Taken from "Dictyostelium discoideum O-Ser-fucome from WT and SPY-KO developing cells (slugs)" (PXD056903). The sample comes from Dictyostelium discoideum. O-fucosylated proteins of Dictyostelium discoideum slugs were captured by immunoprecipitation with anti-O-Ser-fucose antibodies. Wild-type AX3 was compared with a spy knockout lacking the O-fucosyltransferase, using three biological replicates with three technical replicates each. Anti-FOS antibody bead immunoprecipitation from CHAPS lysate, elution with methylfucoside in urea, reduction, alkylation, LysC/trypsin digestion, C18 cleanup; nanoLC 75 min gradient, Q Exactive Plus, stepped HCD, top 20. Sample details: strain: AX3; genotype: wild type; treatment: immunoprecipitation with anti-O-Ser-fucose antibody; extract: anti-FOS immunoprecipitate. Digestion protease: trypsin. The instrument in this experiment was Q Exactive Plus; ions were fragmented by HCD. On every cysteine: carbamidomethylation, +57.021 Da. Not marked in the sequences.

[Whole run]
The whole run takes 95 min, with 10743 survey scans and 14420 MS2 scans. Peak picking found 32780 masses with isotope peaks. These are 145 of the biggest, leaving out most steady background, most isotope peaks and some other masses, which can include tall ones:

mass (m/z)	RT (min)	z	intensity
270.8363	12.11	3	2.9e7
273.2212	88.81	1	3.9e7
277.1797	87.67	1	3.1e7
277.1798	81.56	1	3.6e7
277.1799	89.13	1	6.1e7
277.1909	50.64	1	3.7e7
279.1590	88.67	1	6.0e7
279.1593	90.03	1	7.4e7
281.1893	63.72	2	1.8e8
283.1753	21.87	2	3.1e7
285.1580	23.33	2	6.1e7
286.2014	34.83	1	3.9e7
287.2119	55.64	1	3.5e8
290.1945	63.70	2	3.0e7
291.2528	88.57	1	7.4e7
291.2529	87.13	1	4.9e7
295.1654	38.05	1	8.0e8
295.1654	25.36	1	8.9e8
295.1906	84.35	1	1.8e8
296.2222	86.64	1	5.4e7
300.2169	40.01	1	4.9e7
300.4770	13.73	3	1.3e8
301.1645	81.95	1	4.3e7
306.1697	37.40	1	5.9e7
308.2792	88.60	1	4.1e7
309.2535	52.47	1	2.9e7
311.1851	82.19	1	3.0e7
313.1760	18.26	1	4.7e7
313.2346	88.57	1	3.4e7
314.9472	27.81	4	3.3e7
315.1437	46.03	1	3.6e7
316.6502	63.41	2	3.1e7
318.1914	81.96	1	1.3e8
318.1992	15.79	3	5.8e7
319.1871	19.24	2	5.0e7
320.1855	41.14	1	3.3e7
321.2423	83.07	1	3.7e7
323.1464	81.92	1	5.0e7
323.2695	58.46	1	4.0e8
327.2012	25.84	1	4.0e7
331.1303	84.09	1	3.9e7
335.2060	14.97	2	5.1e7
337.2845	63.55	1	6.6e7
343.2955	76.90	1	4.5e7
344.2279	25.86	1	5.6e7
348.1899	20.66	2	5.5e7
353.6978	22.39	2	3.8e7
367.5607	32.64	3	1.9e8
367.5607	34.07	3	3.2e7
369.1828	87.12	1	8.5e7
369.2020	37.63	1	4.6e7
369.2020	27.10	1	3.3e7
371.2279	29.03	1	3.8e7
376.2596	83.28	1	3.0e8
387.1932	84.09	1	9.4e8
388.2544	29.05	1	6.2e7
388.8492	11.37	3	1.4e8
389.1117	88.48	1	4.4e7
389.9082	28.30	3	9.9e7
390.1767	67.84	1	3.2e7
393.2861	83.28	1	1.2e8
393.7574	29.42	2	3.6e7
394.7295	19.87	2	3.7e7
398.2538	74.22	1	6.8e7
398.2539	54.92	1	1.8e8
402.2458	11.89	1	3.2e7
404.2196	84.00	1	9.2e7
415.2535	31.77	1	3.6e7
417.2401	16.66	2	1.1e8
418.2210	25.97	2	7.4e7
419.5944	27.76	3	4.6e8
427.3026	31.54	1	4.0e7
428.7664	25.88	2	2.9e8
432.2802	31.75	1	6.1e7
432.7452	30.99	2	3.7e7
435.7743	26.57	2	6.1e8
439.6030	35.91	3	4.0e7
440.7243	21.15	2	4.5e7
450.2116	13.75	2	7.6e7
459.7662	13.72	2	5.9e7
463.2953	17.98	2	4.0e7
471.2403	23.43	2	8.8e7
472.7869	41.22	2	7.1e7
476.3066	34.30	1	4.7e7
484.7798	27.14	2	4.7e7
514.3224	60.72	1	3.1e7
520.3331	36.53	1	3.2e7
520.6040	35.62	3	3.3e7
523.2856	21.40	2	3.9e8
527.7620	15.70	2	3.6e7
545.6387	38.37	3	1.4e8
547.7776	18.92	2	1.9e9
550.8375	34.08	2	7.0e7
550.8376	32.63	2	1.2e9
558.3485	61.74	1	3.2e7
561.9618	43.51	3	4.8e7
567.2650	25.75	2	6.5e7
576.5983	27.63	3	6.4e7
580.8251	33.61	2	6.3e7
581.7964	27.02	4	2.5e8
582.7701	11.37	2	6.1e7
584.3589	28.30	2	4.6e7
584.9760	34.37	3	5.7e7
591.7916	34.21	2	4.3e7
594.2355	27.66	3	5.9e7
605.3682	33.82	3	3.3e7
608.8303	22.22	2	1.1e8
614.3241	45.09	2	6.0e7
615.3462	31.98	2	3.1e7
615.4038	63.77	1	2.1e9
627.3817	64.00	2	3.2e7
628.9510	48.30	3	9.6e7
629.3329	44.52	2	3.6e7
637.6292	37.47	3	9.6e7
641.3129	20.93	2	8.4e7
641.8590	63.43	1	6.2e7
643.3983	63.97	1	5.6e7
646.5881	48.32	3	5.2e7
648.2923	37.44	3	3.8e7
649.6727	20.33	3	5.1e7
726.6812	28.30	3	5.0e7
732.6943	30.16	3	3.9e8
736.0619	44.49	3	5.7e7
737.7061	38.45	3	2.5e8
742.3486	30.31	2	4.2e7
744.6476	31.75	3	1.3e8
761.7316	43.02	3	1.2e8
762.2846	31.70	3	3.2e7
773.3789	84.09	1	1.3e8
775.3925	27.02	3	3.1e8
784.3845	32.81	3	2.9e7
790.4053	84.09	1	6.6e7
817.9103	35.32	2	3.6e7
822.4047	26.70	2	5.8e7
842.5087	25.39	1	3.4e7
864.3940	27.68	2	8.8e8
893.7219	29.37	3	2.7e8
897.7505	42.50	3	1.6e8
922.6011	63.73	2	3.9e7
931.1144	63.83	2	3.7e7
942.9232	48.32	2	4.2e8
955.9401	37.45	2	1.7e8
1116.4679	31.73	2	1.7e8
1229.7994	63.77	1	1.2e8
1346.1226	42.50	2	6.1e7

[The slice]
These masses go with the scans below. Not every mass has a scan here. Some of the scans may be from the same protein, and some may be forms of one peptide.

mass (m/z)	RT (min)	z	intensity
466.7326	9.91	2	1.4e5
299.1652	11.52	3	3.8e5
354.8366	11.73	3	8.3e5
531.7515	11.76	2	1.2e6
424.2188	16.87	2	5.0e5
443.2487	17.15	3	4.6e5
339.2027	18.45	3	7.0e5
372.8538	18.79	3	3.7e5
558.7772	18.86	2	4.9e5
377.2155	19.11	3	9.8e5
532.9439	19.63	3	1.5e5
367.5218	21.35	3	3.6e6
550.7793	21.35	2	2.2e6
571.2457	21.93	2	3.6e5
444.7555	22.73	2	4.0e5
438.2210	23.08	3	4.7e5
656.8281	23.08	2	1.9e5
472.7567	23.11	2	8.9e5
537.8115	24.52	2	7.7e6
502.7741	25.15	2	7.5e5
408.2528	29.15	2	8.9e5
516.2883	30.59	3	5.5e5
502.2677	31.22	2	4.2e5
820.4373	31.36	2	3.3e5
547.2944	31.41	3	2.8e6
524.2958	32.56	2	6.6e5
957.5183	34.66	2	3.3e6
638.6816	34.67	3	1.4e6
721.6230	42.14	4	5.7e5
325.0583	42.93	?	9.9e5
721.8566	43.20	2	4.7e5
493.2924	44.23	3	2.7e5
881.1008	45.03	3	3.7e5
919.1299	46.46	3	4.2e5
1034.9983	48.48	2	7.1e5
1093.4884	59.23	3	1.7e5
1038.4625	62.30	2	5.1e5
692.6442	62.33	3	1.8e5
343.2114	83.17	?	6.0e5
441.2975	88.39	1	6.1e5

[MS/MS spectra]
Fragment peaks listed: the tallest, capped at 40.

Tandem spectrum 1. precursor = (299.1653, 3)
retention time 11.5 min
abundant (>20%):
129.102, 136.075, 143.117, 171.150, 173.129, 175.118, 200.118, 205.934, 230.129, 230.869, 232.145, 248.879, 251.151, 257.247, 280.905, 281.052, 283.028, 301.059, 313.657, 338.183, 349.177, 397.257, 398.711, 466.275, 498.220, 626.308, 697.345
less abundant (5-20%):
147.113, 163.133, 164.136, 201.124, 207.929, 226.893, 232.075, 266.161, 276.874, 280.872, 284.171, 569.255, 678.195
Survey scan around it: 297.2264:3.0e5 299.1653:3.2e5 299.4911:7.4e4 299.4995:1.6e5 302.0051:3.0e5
Sequence: VVACYRK 0.99
Protein: Large ribosomal subunit protein uL24 (rpl26, Q54QM8)
Peaks accounted for: y5++ (349.18) | y6++ (398.71) | y4 (626.31) | y5 (697.35) | a2 (171.15) | y3 (466.28) | y4++ (313.66) | Imm-Y (136.08) | y1-H2O (129.10) | y1 (147.11)

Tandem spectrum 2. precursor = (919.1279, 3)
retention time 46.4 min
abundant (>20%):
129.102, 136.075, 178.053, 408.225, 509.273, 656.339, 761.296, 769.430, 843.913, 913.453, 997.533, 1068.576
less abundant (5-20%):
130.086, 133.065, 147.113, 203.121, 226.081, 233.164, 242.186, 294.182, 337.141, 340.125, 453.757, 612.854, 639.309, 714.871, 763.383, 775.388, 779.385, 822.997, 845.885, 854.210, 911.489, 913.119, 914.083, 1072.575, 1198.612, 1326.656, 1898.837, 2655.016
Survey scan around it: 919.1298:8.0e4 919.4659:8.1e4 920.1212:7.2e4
Sequence: LKQFLDNNVNNQEEADLIFTNFK selected as M+1 0.99
Protein: Putative uncharacterized protein DDB_G0289159 (DDB_G0289159, Q54HX2)
Peaks accounted for: y5 (656.34) | y1-H2O (129.10) | prec-NH3+++ 13C (913.45) | y6 (769.43) | y3 (408.23) | y4 (509.27) | y9 (1068.58) | y8 (997.53) | b14++ (843.91) | y2 (294.18) | y1 (147.11) | prec-NH3+++ (913.12) | y11 (1326.66) | b12++ (714.87) | b13++ (779.39) | b9 (1072.58) | y5-NH3 (639.31) | y1-NH3 (130.09) | b2 (242.19)

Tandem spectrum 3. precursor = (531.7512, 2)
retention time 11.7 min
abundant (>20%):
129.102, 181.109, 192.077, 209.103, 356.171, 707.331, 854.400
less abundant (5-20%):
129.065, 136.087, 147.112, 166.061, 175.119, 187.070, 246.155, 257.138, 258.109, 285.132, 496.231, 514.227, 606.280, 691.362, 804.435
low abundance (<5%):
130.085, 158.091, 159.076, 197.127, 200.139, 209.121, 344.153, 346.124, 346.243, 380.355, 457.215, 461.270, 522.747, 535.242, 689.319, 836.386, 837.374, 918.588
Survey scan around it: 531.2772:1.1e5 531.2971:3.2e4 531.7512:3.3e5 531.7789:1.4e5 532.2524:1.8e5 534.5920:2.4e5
Sequence: AHFTASSGER 0.99
Protein: Large ribosomal subunit protein uL24 (rpl26, Q54QM8)
Peaks accounted for: b2 (209.10) | y8 (854.40) | y7 (707.33) | a2 (181.11) | b3 (356.17) | y1 (175.12) | y6 (606.28) | y9++ (496.23) | int(GE) (187.07) | int(HF) (285.13) | int(HF-CO) (257.14) | y1-NH3 (158.09) | y7-H2O (689.32) | y8-H2O (836.39) | y3-NH3 (344.15) | y8-NH3 (837.37) | y5 (535.24) | prec-H2O++ (522.75) | int(AS) (159.08) | b4 (457.22)

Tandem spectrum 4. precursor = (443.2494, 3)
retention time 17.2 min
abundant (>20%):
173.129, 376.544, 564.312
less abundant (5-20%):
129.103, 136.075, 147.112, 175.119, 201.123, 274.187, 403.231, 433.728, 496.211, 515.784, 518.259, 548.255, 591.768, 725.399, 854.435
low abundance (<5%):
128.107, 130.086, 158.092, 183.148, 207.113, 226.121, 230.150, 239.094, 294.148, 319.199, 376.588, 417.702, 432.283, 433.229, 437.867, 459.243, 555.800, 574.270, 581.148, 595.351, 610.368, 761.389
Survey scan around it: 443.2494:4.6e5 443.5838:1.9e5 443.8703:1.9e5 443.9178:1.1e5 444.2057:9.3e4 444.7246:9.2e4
Sequence: SLPIRKDDEVR 0.99
Protein: Large ribosomal subunit protein uL24 (rpl26, Q54QM8)
Peaks accounted for: y9++ (564.31) | a2 (173.13) | y9+++ (376.54) | b2 (201.12) | y2 (274.19) | y1 (175.12) | y8++ (515.78) | int(PIRKDD) (725.40) | y4 (518.26) | y3 (403.23) | y1-NH3 (158.09) | y7++ (459.24) | int(PIRKD) (610.37) | y9-NH3++ (555.80)

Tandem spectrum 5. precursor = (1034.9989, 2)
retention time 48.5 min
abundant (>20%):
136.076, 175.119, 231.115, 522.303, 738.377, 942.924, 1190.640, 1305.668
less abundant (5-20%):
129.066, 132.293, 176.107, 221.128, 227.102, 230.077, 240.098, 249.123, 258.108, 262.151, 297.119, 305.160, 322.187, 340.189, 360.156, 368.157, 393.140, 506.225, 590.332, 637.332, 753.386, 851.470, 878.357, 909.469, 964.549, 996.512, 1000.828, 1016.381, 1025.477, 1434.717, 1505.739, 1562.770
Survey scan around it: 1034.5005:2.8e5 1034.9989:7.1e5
Sequence: FTEQGAEDPELITDSIFR selected as M+1 0.99
Protein: Calcium-binding protein 2 (cbp2, P54653)
Peaks accounted for: y10 (1190.64) | y4 (522.30) | y6 (738.38) | y1 (175.12) | b2-H2O (231.12) | y11 (1305.67) | y14 (1562.77) | y7 (851.47) | y12 (1434.72) | int(EQ-H2O) (240.10) | b8 (878.36) | b3-H2O (360.16) | int(PE) (227.10) | a2 (221.13) | y8 (964.55) | y13++ (753.39) | y2-NH3 (305.16) | b2 (249.12) | y2 (322.19) | y13 (1505.74) | y5 (637.33) | int(EQ) (258.11) | b4 (506.23) | int(PEL) (340.19) | int(GA) (129.07)

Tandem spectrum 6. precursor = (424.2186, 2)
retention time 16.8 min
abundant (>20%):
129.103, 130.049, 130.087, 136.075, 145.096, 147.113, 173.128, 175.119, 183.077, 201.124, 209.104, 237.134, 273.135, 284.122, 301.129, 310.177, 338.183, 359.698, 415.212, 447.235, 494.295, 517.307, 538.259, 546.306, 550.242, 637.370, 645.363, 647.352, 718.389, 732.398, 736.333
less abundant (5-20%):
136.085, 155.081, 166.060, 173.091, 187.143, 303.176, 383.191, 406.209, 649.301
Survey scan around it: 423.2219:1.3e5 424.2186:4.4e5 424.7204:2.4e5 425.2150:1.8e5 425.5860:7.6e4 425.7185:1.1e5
Sequence: [Acetyl]-SATVHYK 0.99
Protein: Calcium-binding protein 2 (cbp2, P54653)
Peaks accounted for: y1-H2O (129.10) | y5 (647.35) | y2 (310.18) | y3 (447.24) | y6++ (359.70) | b2-H2O (183.08) | prec-H2O++ (415.21) | y4 (546.31) | y1 (147.11) | Imm-Y (136.08) | y1-NH3 (130.09) | int(HY) (301.13) | int(TVH) (338.18) | y6 (718.39) | int(TV) (201.12) | int(TV-CO) (173.13) | int(VH) (237.13) | int(HY-CO) (273.14) | b3-H2O (284.12) | b5 (538.26) | b1 (130.05) | a2 (173.09) | b4-H2O (383.19)

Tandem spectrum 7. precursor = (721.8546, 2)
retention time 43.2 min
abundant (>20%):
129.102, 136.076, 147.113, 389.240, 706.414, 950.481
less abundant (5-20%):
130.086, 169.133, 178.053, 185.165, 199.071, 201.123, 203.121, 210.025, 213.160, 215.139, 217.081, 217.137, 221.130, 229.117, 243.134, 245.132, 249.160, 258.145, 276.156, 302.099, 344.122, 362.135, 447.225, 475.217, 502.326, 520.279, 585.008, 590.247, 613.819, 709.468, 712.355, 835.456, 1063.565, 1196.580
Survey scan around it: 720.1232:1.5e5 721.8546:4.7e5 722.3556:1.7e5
Sequence: ESYLDEGFILEK 0.99
Protein: T-complex protein 1 subunit beta (cct2, Q54ES9)
Peaks accounted for: Imm-Y (136.08) | y8 (950.48) | y1-H2O (129.10) | y1 (147.11) | y3 (389.24) | y6 (706.41) | y7 (835.46) | b3-H2O (362.14) | y9 (1063.57) | y2 (276.16) | int(LD-CO) (201.12) | y2-H2O (258.15) | int(LE-CO) (215.14) | b2-H2O (199.07) | int(EGFI) (447.23) | y10++ (613.82) | y4 (502.33) | y1-NH3 (130.09) | int(DEG) (302.10) | b4-H2O (475.22) | b5-H2O (590.25) | b2 (217.08) | int(LD) (229.12) | int(LE) (243.13)

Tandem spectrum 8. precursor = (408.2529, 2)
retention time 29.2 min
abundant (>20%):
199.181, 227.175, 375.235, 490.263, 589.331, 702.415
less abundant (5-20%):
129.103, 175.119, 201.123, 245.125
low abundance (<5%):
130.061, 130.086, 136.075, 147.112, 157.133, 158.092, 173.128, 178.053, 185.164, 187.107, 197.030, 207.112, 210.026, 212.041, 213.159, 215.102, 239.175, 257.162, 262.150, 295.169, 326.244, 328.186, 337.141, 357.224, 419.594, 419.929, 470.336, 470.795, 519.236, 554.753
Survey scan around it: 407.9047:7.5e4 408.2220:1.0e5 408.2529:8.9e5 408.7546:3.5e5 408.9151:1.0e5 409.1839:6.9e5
Sequence: ILVDISR 0.99
Protein: T-complex protein 1 subunit beta (cct2, Q54ES9)
Peaks accounted for: y5 (589.33) | a2 (199.18) | b2 (227.18) | y3 (375.24) | y4 (490.26) | y6 (702.42) | y1 (175.12) | y2-NH3 (245.13) | int(IS) (201.12) | y1-NH3 (158.09) | int(LV-CO) (185.16) | y2 (262.15) | b3 (326.24) | int(LVD) (328.19) | y3-H2O (357.22) | int(LV) (213.16) | int(VD-CO) (187.11) | int(IS-CO) (173.13) | y5++ (295.17) | int(VD) (215.10)

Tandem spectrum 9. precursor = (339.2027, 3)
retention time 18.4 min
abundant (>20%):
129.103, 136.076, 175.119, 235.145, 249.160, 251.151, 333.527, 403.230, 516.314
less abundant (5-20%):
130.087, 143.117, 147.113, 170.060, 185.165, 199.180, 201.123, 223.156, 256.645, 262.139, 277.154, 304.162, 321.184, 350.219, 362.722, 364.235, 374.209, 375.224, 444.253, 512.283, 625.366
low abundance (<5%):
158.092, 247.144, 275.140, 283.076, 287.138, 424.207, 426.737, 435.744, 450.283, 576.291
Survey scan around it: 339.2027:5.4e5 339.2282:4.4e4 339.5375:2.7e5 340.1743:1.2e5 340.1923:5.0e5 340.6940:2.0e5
Sequence: KYVIHIDK 0.99
Protein: Large ribosomal subunit protein uL24 (rpl26, Q54QM8)
Peaks accounted for: Imm-Y (136.08) | prec-NH3+++ (333.53) | y1-H2O (129.10) | int(IH) (251.15) | y5 (625.37) | y1 (147.11) | y7++ (444.25) | int(IH-CO) (223.16) | y3 (375.22) | y1-NH3 (130.09) | y2 (262.14) | y4 (512.28) | y4++ (256.65) | int(VIH) (350.22) | int(IHI) (364.24) | b3-NH3 (374.21) | y6++ (362.72) | y7-NH3++ (435.74) | b7-NH3++ (426.74) | b2-NH3 (275.14)

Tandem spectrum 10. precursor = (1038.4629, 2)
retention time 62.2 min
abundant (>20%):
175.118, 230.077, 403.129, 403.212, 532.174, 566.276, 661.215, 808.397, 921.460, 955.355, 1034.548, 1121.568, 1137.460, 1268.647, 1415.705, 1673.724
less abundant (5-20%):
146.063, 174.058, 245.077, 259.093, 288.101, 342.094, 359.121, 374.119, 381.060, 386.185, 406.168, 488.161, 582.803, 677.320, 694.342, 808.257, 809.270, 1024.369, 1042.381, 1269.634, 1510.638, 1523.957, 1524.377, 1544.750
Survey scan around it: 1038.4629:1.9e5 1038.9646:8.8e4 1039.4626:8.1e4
Sequence: [Acetyl]-MNDEEFFSLLNQYPMR 0.99
Protein: Putative uncharacterized protein DDB_G0289159 (DDB_G0289159, Q54HX2)
Peaks accounted for: y3 (403.21) | y4 (566.28) | y7 (921.46) | y9 (1121.57) | b5 (661.22) | y10 (1268.65) | b4 (532.17) | b3 (403.13) | int(ND) (230.08) | b9-H2O (1137.46) | b13 (1673.72) | y1 (175.12) | y8 (1034.55) | b7 (955.36) | y11 (1415.71) | b1 (174.06) | y3-NH3 (386.19) | int(DE) (245.08) | a1 (146.06) | int(NDEE) (488.16) | b12 (1510.64) | int(NDE) (359.12) | y12 (1544.75) | b2 (288.10) | y5 (694.34) | int(EE) (259.09) | b8 (1042.38) | int(DEE) (374.12) | b8-H2O (1024.37) | y5-NH3 (677.32)

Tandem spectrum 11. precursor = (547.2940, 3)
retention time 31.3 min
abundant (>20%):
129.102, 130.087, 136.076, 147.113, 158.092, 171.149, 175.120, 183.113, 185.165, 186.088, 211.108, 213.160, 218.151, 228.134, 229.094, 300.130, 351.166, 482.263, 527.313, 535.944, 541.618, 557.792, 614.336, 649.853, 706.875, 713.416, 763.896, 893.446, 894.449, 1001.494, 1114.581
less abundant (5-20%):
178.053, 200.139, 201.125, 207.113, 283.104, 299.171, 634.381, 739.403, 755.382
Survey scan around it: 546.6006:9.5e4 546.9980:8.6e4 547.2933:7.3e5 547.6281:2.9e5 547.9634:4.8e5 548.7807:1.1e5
Sequence: LNNAILFDKETYAK 0.99
Protein: Small ribosomal subunit protein eS25 (rps25, Q03409)
Peaks accounted for: y12++ (706.88) | b2 (228.13) | y13++ (763.90) | y1-H2O (129.10) | Imm-Y (136.08) | int(NNA) (300.13) | y8 (1001.49) | y9 (1114.58) | int(NN) (229.09) | y1 (147.11) | b2-NH3 (211.11) | y9++ (557.79) | y11++ (649.85) | int(NA) (186.09) | y1-NH3 (130.09) | prec-NH3+++ (541.62) | y4 (482.26) | int(NA-CO) (158.09) | y10++ (614.34) | y2 (218.15) | a2 (200.14) | int(NAI) (299.17) | y13-NH3++ (755.38) | y6 (739.40) | y2-NH3 (201.13)

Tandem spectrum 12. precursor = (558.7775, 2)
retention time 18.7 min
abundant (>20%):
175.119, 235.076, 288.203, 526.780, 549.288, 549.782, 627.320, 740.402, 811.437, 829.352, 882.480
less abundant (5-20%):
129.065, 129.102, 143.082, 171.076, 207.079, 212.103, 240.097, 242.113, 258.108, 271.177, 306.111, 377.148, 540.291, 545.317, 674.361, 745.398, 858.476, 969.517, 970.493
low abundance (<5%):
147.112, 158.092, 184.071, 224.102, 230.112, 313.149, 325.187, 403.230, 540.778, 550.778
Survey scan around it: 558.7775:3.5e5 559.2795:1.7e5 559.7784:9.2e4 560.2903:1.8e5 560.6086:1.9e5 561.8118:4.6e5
Sequence: M[Oxidation]SAALSHDLR 0.99
Protein: Large ribosomal subunit protein uL24 (rpl26, Q54QM8)
Peaks accounted for: y2 (288.20) | y5 (627.32) | b2 (235.08) | y7 (811.44) | y1 (175.12) | prec-CH4SO++ (526.78) | y6 (740.40) | b8 (829.35) | y8 (882.48) | b3 (306.11) | int(SAA-H2O) (212.10) | b3-CH4SO (242.11) | y9 (969.52) | int(AA) (143.08) | a2 (207.08) | y4 (540.29) | b2-CH4SO (171.08) | b4 (377.15) | y2-NH3 (271.18) | y3 (403.23) | int(SAA) (230.11) | y1-NH3 (158.09) | b4-CH4SO (313.15)

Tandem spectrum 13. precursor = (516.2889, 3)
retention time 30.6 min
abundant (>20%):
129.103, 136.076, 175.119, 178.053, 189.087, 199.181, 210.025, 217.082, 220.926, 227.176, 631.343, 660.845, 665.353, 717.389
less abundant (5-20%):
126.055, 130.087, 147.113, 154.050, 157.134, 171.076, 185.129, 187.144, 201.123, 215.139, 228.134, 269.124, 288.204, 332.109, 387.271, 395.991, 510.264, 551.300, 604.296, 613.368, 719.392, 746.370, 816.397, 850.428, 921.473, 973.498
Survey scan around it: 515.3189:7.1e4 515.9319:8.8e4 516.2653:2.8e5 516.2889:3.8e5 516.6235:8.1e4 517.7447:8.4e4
Sequence: ILIANTAMDTDKIK 0.99
Protein: T-complex protein 1 subunit beta (cct2, Q54ES9)
Peaks accounted for: y12++ (660.85) | a2 (199.18) | y1-H2O (129.10) | b2 (227.18) | y13++ (717.39) | y11++ (604.30) | y1 (147.11) | y7 (850.43) | y1-NH3 (130.09) | y6 (719.39) | y8 (921.47)
Probably mixed in: SEDLKNLDDEVIR (3+), giving y1 (175.12) | b2 (217.08) | y2 (288.20) | b3 (332.11) | y3 (387.27) | y5 (631.34) | y6 (746.37) | y8 (973.50)

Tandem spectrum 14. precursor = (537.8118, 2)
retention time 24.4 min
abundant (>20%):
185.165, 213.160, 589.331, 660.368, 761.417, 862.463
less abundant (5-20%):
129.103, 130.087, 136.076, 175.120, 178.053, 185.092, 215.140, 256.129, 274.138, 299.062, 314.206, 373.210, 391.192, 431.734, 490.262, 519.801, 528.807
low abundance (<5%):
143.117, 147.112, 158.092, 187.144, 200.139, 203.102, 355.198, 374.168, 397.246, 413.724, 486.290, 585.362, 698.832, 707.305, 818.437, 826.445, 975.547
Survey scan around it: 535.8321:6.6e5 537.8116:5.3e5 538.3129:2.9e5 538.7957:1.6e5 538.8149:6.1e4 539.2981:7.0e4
Sequence: VITTAVVSER 0.99
Protein: Small ribosomal subunit protein eS25 (rps25, Q03409)
Peaks accounted for: y8 (862.46) | a2 (185.17) | b2 (213.16) | y5 (589.33) | y6 (660.37) | y7 (761.42) | y4 (490.26) | y1 (175.12) | prec-H2O++ (528.81) | y3 (391.19) | int(TTA-H2O) (256.13) | int(TT-H2O) (185.09) | y8++ (431.73) | b3 (314.21) | int(TTAV) (373.21) | int(IT) (215.14) | int(TTA) (274.14) | int(TT) (203.10) | y3-NH3 (374.17) | b5 (486.29) | int(IT-CO) (187.14) | b6 (585.36) | y1-NH3 (158.09) | b4-H2O (397.25) | y9 (975.55)

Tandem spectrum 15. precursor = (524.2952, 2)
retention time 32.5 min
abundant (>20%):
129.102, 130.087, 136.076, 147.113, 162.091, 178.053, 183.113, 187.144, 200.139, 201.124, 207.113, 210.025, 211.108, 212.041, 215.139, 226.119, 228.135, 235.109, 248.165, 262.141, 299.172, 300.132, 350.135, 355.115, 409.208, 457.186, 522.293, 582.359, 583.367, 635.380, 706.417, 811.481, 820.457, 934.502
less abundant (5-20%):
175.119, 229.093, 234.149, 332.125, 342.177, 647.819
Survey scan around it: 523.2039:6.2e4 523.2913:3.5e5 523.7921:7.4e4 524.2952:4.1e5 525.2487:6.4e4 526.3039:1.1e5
Relative to scan 11, the neutral mass is about 592.28 Da lighter. The peaks in common include that scan's b2 and y1. Shifted by that mass: that scan's y8 to 409.21 (y3 here), y9 to 522.29 (y4 here).
Sequence: LNNAILFDK 0.99
Protein: Small ribosomal subunit protein eS25 (rps25, Q03409)
Peaks accounted for: y7 (820.46) | y2 (262.14) | b2 (228.14) | y1-H2O (129.10) | y1 (147.11) | y4 (522.29) | y3 (409.21) | y5 (635.38) | y8 (934.50) | y1-NH3 (130.09) | y6 (706.42) | int(NNA) (300.13) | b2-NH3 (211.11) | int(NAI) (299.17) | a2 (200.14) | b3 (342.18)

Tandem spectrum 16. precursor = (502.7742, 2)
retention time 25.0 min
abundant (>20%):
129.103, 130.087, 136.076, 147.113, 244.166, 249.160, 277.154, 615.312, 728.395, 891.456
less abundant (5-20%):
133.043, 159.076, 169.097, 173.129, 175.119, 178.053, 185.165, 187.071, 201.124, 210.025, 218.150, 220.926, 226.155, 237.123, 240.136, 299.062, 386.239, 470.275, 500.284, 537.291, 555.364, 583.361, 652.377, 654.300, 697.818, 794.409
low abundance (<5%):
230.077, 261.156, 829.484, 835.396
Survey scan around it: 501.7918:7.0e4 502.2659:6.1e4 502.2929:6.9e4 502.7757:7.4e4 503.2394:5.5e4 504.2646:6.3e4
Sequence: IYIDNPAAK 0.99
Protein: T-complex protein 1 subunit beta (cct2, Q54ES9)
Peaks accounted for: y7 (728.40) | Imm-Y (136.08) | a2 (249.16) | y1-H2O (129.10) | b2 (277.15) | y1 (147.11) | y8 (891.46) | y6 (615.31) | y1-NH3 (130.09) | y4 (386.24) | y5 (500.28) | y2-NH3 (201.12) | y2 (218.15) | int(PAA) (240.14) | int(PA) (169.10) | int(DN) (230.08)

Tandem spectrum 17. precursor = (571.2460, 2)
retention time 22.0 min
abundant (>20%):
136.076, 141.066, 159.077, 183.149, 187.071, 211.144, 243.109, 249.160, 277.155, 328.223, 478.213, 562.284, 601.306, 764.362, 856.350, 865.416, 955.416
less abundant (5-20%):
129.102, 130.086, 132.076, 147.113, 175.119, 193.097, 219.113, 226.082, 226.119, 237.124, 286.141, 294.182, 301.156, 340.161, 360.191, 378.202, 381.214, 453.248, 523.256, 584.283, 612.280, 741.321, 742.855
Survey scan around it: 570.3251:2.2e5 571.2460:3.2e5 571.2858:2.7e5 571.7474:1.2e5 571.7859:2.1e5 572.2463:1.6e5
Sequence: GEVDECASFK 0.99
Protein: ATP citrate synthase (DDB_G0278341, Q54YA2)
Peaks accounted for: b2 (187.07) | y7 (856.35) | a2 (159.08) | y8 (955.42) | y2-NH3 (277.16) | y8++ (478.21) | y6 (741.32) | y1-H2O (129.10) | y1 (147.11) | y3 (381.21) | y5 (612.28) | y2 (294.18) | b3 (286.14) | y1-NH3 (130.09)

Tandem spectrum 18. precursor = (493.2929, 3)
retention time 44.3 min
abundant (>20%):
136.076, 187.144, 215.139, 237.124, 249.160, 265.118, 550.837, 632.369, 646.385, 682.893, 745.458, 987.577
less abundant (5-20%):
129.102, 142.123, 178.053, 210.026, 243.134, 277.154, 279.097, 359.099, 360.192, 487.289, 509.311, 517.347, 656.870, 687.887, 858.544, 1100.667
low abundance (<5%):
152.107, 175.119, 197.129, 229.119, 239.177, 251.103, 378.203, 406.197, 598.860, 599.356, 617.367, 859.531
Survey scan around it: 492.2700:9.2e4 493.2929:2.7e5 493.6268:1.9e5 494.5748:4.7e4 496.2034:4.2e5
Sequence: ITYIEIVETLRK 0.99
Protein: Calcium-binding protein 2 (cbp2, P54653)
Peaks accounted for: y10++ (632.37) | Imm-Y (136.08) | y11++ (682.89) | b2 (215.14) | a2 (187.14) | int(TY-CO) (237.12) | int(YI-CO) (249.16) | y6 (745.46) | y8 (987.58) | int(TY) (265.12) | y5 (646.39) | y9++ (550.84) | int(IE) (243.13) | prec-H2O+++ (487.29) | y7 (858.54) | y1-H2O (129.10) | y4 (517.35) | int(YI) (277.15) | y9 (1100.67) | b3-H2O (360.19) | b2-H2O (197.13) | int(VE) (229.12) | int(YIE) (406.20) | b3 (378.20)

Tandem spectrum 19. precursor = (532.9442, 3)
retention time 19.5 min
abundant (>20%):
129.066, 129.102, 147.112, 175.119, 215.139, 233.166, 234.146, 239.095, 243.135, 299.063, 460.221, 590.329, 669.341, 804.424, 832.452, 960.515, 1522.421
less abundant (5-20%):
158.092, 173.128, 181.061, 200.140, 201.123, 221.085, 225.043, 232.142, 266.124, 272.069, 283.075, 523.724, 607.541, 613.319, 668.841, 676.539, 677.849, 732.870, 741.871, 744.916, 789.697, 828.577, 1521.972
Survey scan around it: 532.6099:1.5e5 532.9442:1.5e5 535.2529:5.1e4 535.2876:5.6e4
Sequence: LEQQHQEISQSIR selected as M+1 0.99
Protein: SH3 domain-containing protein (DDB_G0271812, Q55AN3)
Peaks accounted for: a2 (215.14) | y5 (590.33) | y1 (175.12) | b2 (243.14) | y7 (832.45) | y11-NH3++ 13C (669.34) | y8 (960.52) | y11-NH3++ (668.84) | y12++ (741.87) | y1-NH3 (158.09) | y10++ (613.32) | y12-H2O++ (732.87)

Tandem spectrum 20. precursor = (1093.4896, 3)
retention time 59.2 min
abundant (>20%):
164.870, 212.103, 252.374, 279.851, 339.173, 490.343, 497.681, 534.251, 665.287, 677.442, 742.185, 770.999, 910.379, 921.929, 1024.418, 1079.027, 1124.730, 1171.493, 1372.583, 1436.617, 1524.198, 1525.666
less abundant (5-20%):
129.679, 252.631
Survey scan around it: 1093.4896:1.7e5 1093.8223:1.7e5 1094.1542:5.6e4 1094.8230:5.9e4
Sequence: SDNPSTTTTQTSSQPNLFSIFNNMMGGMNR 0.60
Protein: Putative uncharacterized protein DDB_G0289159 (DDB_G0289159, Q54HX2), if the peptide is right
Peaks accounted for: y5 (534.25) | y16++ (921.93) | y9 (1024.42) | int(NP) (212.10) | y6 (665.29) | y10 (1171.49) | y8 (910.38) | b14 (1436.62)

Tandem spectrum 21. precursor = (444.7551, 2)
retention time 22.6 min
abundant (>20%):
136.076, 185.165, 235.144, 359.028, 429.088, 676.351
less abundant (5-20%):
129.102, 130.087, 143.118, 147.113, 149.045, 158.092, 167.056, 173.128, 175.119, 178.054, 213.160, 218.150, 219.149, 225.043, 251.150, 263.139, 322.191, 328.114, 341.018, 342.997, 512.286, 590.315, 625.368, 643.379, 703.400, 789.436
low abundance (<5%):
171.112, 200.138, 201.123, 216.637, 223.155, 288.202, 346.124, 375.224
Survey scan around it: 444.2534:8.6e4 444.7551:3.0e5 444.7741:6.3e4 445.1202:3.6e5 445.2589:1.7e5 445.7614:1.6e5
Sequence: YVIHIDK selected as M+1 0.80
Protein: Large ribosomal subunit protein uL24 (rpl26, Q54QM8), if the peptide is right
Peaks accounted for: Imm-Y (136.08) | a2 (235.14) | y1-H2O (129.10) | y1 (147.11) | y5 (625.37) | y1-NH3 (130.09) | b2 (263.14) | y4 (512.29) | y3 (375.22)

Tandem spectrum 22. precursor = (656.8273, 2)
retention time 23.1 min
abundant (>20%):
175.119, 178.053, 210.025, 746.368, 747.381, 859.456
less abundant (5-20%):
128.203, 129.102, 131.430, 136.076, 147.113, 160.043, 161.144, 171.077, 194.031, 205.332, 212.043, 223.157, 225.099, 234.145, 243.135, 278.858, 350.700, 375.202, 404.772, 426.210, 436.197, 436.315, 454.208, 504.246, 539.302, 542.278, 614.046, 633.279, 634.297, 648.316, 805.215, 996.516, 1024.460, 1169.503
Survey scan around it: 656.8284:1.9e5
Sequence: GATSHILEEAER 0.99
Protein: T-complex protein 1 subunit beta (cct2, Q54ES9)
Peaks accounted for: y6 (746.37) | y1 (175.12) | y7 (859.46) | y3 (375.20) | a5 (426.21) | prec-NH3++ (648.32) | y9++ (542.28) | int(SH) (225.10) | y8 (996.52) | y5 (633.28) | y4 (504.25) | b5-H2O (436.20) | b5 (454.21) | int(LE) (243.14)

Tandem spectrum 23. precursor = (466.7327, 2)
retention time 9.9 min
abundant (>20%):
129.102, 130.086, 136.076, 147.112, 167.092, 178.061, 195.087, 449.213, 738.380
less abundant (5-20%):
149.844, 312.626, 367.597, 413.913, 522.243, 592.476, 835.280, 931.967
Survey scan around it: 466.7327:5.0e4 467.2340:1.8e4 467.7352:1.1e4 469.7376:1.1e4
Sequence: GHGNGVYTK 0.75
Protein: Small ribosomal subunit protein eS25 (rps25, Q03409), if the peptide is right
Peaks accounted for: b2 (195.09) | y7 (738.38) | y1-H2O (129.10) | y1-NH3 (130.09) | Imm-Y (136.08) | y1 (147.11) | a2 (167.09) | b6 (522.24)

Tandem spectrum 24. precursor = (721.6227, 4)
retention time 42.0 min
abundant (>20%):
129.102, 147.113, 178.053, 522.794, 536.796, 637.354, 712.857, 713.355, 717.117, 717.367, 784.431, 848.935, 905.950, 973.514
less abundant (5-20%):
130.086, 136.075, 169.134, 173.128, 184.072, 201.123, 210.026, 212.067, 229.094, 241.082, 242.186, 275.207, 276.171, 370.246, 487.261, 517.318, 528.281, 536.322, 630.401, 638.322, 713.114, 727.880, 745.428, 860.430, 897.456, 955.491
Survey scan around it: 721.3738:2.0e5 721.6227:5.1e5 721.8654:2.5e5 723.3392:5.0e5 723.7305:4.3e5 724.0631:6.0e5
Sequence: LKQFLDNNVNNQEEADLIFTNFKK selected as M+1 0.99
Protein: Putative uncharacterized protein DDB_G0289159 (DDB_G0289159, Q54HX2)
Peaks accounted for: prec-NH3++++ 13C (717.37) | y1-H2O (129.10) | y15++ (905.95) | prec-NH3++++ (717.12) | y6 (784.43) | y18+++ (713.36) | b9++ (536.80) | b8 (973.51) | y14++ (848.94) | y1 (147.11) | y15-NH3++ (897.46) | y1-NH3 (130.09) | y16++ (955.49) | y12++ (727.88) | b2 (242.19) | int(NN) (229.09) | b6 (745.43) | b4 (517.32) | b8++ (487.26) | int(FK) (276.17) | b5 (630.40) | b3 (370.25) | y2 (275.21) | y4 (536.32) | y13+++ (528.28)

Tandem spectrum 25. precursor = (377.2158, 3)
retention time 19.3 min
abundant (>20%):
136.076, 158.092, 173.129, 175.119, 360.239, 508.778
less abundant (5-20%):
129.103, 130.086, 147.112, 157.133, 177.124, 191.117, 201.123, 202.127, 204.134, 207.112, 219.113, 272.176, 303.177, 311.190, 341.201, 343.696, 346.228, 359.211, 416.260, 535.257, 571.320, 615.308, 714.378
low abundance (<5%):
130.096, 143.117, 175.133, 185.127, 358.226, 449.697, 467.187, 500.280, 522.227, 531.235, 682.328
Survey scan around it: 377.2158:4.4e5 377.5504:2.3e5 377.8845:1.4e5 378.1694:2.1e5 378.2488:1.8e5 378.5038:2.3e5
Sequence: ITRDEVLQR 0.99
Protein: Calcium-binding protein 2 (cbp2, P54653)
Peaks accounted for: y1 (175.12) | y8++ (508.78) | y1-NH3 (158.09) | y3 (416.26) | y2 (303.18) | b5 (615.31) | b6 (714.38)

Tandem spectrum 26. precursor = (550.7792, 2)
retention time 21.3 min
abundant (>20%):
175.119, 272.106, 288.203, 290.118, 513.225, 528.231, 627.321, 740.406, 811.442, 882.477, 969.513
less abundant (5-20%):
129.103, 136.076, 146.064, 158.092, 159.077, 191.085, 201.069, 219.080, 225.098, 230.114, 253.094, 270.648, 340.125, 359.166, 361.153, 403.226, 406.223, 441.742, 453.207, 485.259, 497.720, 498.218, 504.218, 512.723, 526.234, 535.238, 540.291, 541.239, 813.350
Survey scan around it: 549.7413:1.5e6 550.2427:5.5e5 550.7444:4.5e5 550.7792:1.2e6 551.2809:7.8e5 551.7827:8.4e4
Relative to scan 12, the neutral mass is about 16.00 Da lighter. Shared peaks include that scan's y2, y3, y4, y5, y6, y7, y8 and y9. Shifted by that mass: that scan's b2 to 219.08, b3 to 290.12, b4 to 361.15, b8 to 813.35.
Sequence: MSAALSHDLR 0.99
Protein: Large ribosomal subunit protein uL24 (rpl26, Q54QM8)
Peaks accounted for: y2 (288.20) | y5 (627.32) | y1 (175.12) | b3-H2O (272.11) | y6 (740.41) | y7 (811.44) | y8 (882.48) | b3 (290.12) | y9 (969.51) | b2-H2O (201.07) | b8 (813.35) | y4 (540.29) | a2 (191.09) | b2 (219.08) | int(SHD) (340.13) | y9++ (485.26) | int(SAA) (230.11) | b4 (361.15) | int(SA) (159.08) | y8++ (441.74) | y7++ (406.22) | int(HD) (253.09) | y3 (403.23) | int(SH) (225.10) | int(LSHD) (453.21) | y1-NH3 (158.09)

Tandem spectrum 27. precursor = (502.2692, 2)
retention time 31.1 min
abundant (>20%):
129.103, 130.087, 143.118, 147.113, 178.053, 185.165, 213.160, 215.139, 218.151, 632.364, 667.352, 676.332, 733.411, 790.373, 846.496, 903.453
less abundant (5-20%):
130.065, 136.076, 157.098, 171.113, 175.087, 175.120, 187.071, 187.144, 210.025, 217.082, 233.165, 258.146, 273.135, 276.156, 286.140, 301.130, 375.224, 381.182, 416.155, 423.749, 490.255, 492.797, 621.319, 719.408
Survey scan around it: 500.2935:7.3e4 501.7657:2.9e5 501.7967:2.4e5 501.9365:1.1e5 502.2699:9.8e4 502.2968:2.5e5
Sequence: VLNWDVEK selected as M+1 0.99
Protein: Calcium-binding protein 2 (cbp2, P54653)
Peaks accounted for: y6 (790.37) | a2 (185.17) | y1-H2O (129.10) | b2 (213.16) | y1 (147.11) | y7 (903.45) | y1-NH3 (130.09) | y5 (676.33) | int(NWD) (416.16) | y2-H2O (258.15) | y3 (375.22) | y4 (490.26) | y2 (276.16)

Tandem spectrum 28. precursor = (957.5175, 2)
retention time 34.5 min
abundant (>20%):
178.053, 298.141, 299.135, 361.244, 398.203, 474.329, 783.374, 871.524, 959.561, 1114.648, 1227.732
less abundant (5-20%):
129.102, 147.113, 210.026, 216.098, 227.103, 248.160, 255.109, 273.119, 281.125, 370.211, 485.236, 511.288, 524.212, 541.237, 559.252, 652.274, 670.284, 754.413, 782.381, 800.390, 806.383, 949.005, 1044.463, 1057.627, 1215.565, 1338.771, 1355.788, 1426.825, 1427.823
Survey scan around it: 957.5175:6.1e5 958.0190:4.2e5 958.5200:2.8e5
Sequence: TNGNTAQIGVSPSNVILTK 0.99
Protein: Large ribosomal subunit protein uL24 (rpl26, Q54QM8)
Peaks accounted for: y11 (1114.65) | y8 (871.52) | y12 (1227.73) | int(PSNV) (398.20) | int(PSN) (299.14) | y4 (474.33) | y3 (361.24) | y2 (248.16) | prec-NH3++ (949.01) | b2 (216.10) | b8 (800.39) | y13 (1355.79) | b6-H2O (541.24) | b7-NH3 (670.28) | y1 (147.11) | int(AQIG) (370.21) | y10 (1057.63) | b3 (273.12) | b8-H2O (782.38) | y1-H2O (129.10) | int(PSNVI) (511.29) | b6 (559.25) | y14 13C (1427.82) | y13-NH3 (1338.77) | int(PSN-H2O) (281.13) | y14 (1426.83) | b3-H2O (255.11)

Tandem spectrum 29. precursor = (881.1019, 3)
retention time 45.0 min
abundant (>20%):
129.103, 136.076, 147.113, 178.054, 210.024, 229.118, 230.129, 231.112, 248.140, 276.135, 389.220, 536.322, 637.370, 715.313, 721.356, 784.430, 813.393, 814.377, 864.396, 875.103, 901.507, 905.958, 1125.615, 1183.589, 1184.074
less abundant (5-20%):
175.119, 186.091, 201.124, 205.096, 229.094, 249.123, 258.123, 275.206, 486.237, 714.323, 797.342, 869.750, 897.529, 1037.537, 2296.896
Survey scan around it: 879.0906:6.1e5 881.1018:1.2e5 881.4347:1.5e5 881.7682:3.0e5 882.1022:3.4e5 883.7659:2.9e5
Sequence: QFLDNNVNNQEEADLIFTNFKK 0.90
Protein: Putative uncharacterized protein DDB_G0289159 (DDB_G0289159, Q54HX2)
Peaks accounted for: y1-H2O (129.10) | prec-H2O+++ (875.10) | int(FT-H2O) (231.11) | y6 (784.43) | b2 (276.14) | a2 (248.14) | y5 (637.37) | b7-NH3 (814.38) | y15++ (905.96) | y1 (147.11) | b7-H2O (813.39) | int(LD) (229.12) | b6-NH3 (715.31) | y20++ (1183.59) | b3 (389.22) | y4 (536.32) | b4-H2O (486.24) | int(LD-CO) (201.12) | b6-H2O (714.32) | y7 (897.53) | int(NN) (229.09) | int(FT) (249.12) | b2-H2O (258.12) | y2 (275.21)

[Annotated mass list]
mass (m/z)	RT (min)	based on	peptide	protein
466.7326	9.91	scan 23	GHGNGVYTK (uncertain)	rps25, if the peptide is right
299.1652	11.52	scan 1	VVACYRK	rpl26
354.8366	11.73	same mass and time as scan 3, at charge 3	AHFTASSGER	rpl26
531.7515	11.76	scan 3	AHFTASSGER	rpl26
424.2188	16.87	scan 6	[Acetyl]-SATVHYK	cbp2
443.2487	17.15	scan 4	SLPIRKDDEVR	rpl26
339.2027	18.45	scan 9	KYVIHIDK	rpl26
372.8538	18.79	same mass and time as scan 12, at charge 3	M[Oxidation]SAALSHDLR	rpl26
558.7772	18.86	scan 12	M[Oxidation]SAALSHDLR	rpl26
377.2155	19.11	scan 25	ITRDEVLQR	cbp2
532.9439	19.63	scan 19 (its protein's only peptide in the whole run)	LEQQHQEISQSIR selected as M+1	SH3 domain-containing protein (Q55AN3) (rests on one peptide)
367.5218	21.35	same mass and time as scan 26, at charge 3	MSAALSHDLR	rpl26
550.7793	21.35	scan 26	MSAALSHDLR	rpl26
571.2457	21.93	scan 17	GEVDECASFK	ATP citrate synthase (Q54YA2)
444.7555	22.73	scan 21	YVIHIDK selected as M+1 (uncertain)	rpl26, if the peptide is right
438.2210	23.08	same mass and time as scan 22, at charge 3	GATSHILEEAER	cct2
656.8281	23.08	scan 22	GATSHILEEAER	cct2
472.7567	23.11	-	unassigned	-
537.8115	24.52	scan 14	VITTAVVSER	rps25
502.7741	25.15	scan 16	IYIDNPAAK	cct2
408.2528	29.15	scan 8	ILVDISR	cct2
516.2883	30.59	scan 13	ILIANTAMDTDKIK	cct2
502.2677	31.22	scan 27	VLNWDVEK selected as M+1	cbp2
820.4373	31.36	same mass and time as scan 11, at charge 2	LNNAILFDKETYAK	rps25
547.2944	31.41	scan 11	LNNAILFDKETYAK	rps25
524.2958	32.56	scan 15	LNNAILFDK	rps25
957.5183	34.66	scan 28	TNGNTAQIGVSPSNVILTK	rpl26
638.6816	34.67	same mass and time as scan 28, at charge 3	TNGNTAQIGVSPSNVILTK	rpl26
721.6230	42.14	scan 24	LKQFLDNNVNNQEEADLIFTNFKK selected as M+1	DDB_G0289159
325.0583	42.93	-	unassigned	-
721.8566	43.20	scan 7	ESYLDEGFILEK	cct2
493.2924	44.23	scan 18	ITYIEIVETLRK	cbp2
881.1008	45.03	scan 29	QFLDNNVNNQEEADLIFTNFKK	DDB_G0289159
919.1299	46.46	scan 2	LKQFLDNNVNNQEEADLIFTNFK selected as M+1	DDB_G0289159
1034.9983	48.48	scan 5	FTEQGAEDPELITDSIFR selected as M+1	cbp2
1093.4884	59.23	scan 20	SDNPSTTTTQTSSQPNLFSIFNNMMGGMNR (uncertain)	DDB_G0289159, if the peptide is right
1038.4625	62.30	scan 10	[Acetyl]-MNDEEFFSLLNQYPMR	DDB_G0289159
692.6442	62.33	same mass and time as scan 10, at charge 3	[Acetyl]-MNDEEFFSLLNQYPMR	DDB_G0289159
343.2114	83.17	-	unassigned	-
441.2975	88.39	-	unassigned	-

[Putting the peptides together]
- Scans 1, 3, 4, 9, 12, 26 and 28: 6 peptides of Large ribosomal subunit protein uL24 (rpl26, Q54QM8). These scans cover residues 17-26, 30-39, 46-56, 69-83 and 89-107 of its 139 residues. Scan 21 may belong here too.
- Scans 2, 10, 24 and 29: 4 peptides of Putative uncharacterized protein DDB_G0289159 (DDB_G0289159, Q54HX2). These scans cover residues 1-16 and 75-98 of its 110 residues. Scan 20 may belong here too.
- Scans 5, 6, 18, 25 and 27: 5 peptides of Calcium-binding protein 2 (cbp2, P54653). These scans cover residues 2-8, 33-44, 88-95 and 108-134 of its 168 residues.
- Scans 7, 8, 13, 16 and 22: 5 peptides of T-complex protein 1 subunit beta (cct2, Q54ES9). These scans cover residues 73-88, 210-221, 236-249 and 376-387 of its 532 residues.
- Scans 11, 14 and 15: 3 peptides of Small ribosomal subunit protein eS25 (rps25, Q03409). These scans cover residues 41-54 and 64-73 of its 110 residues. Scan 23 may belong here too.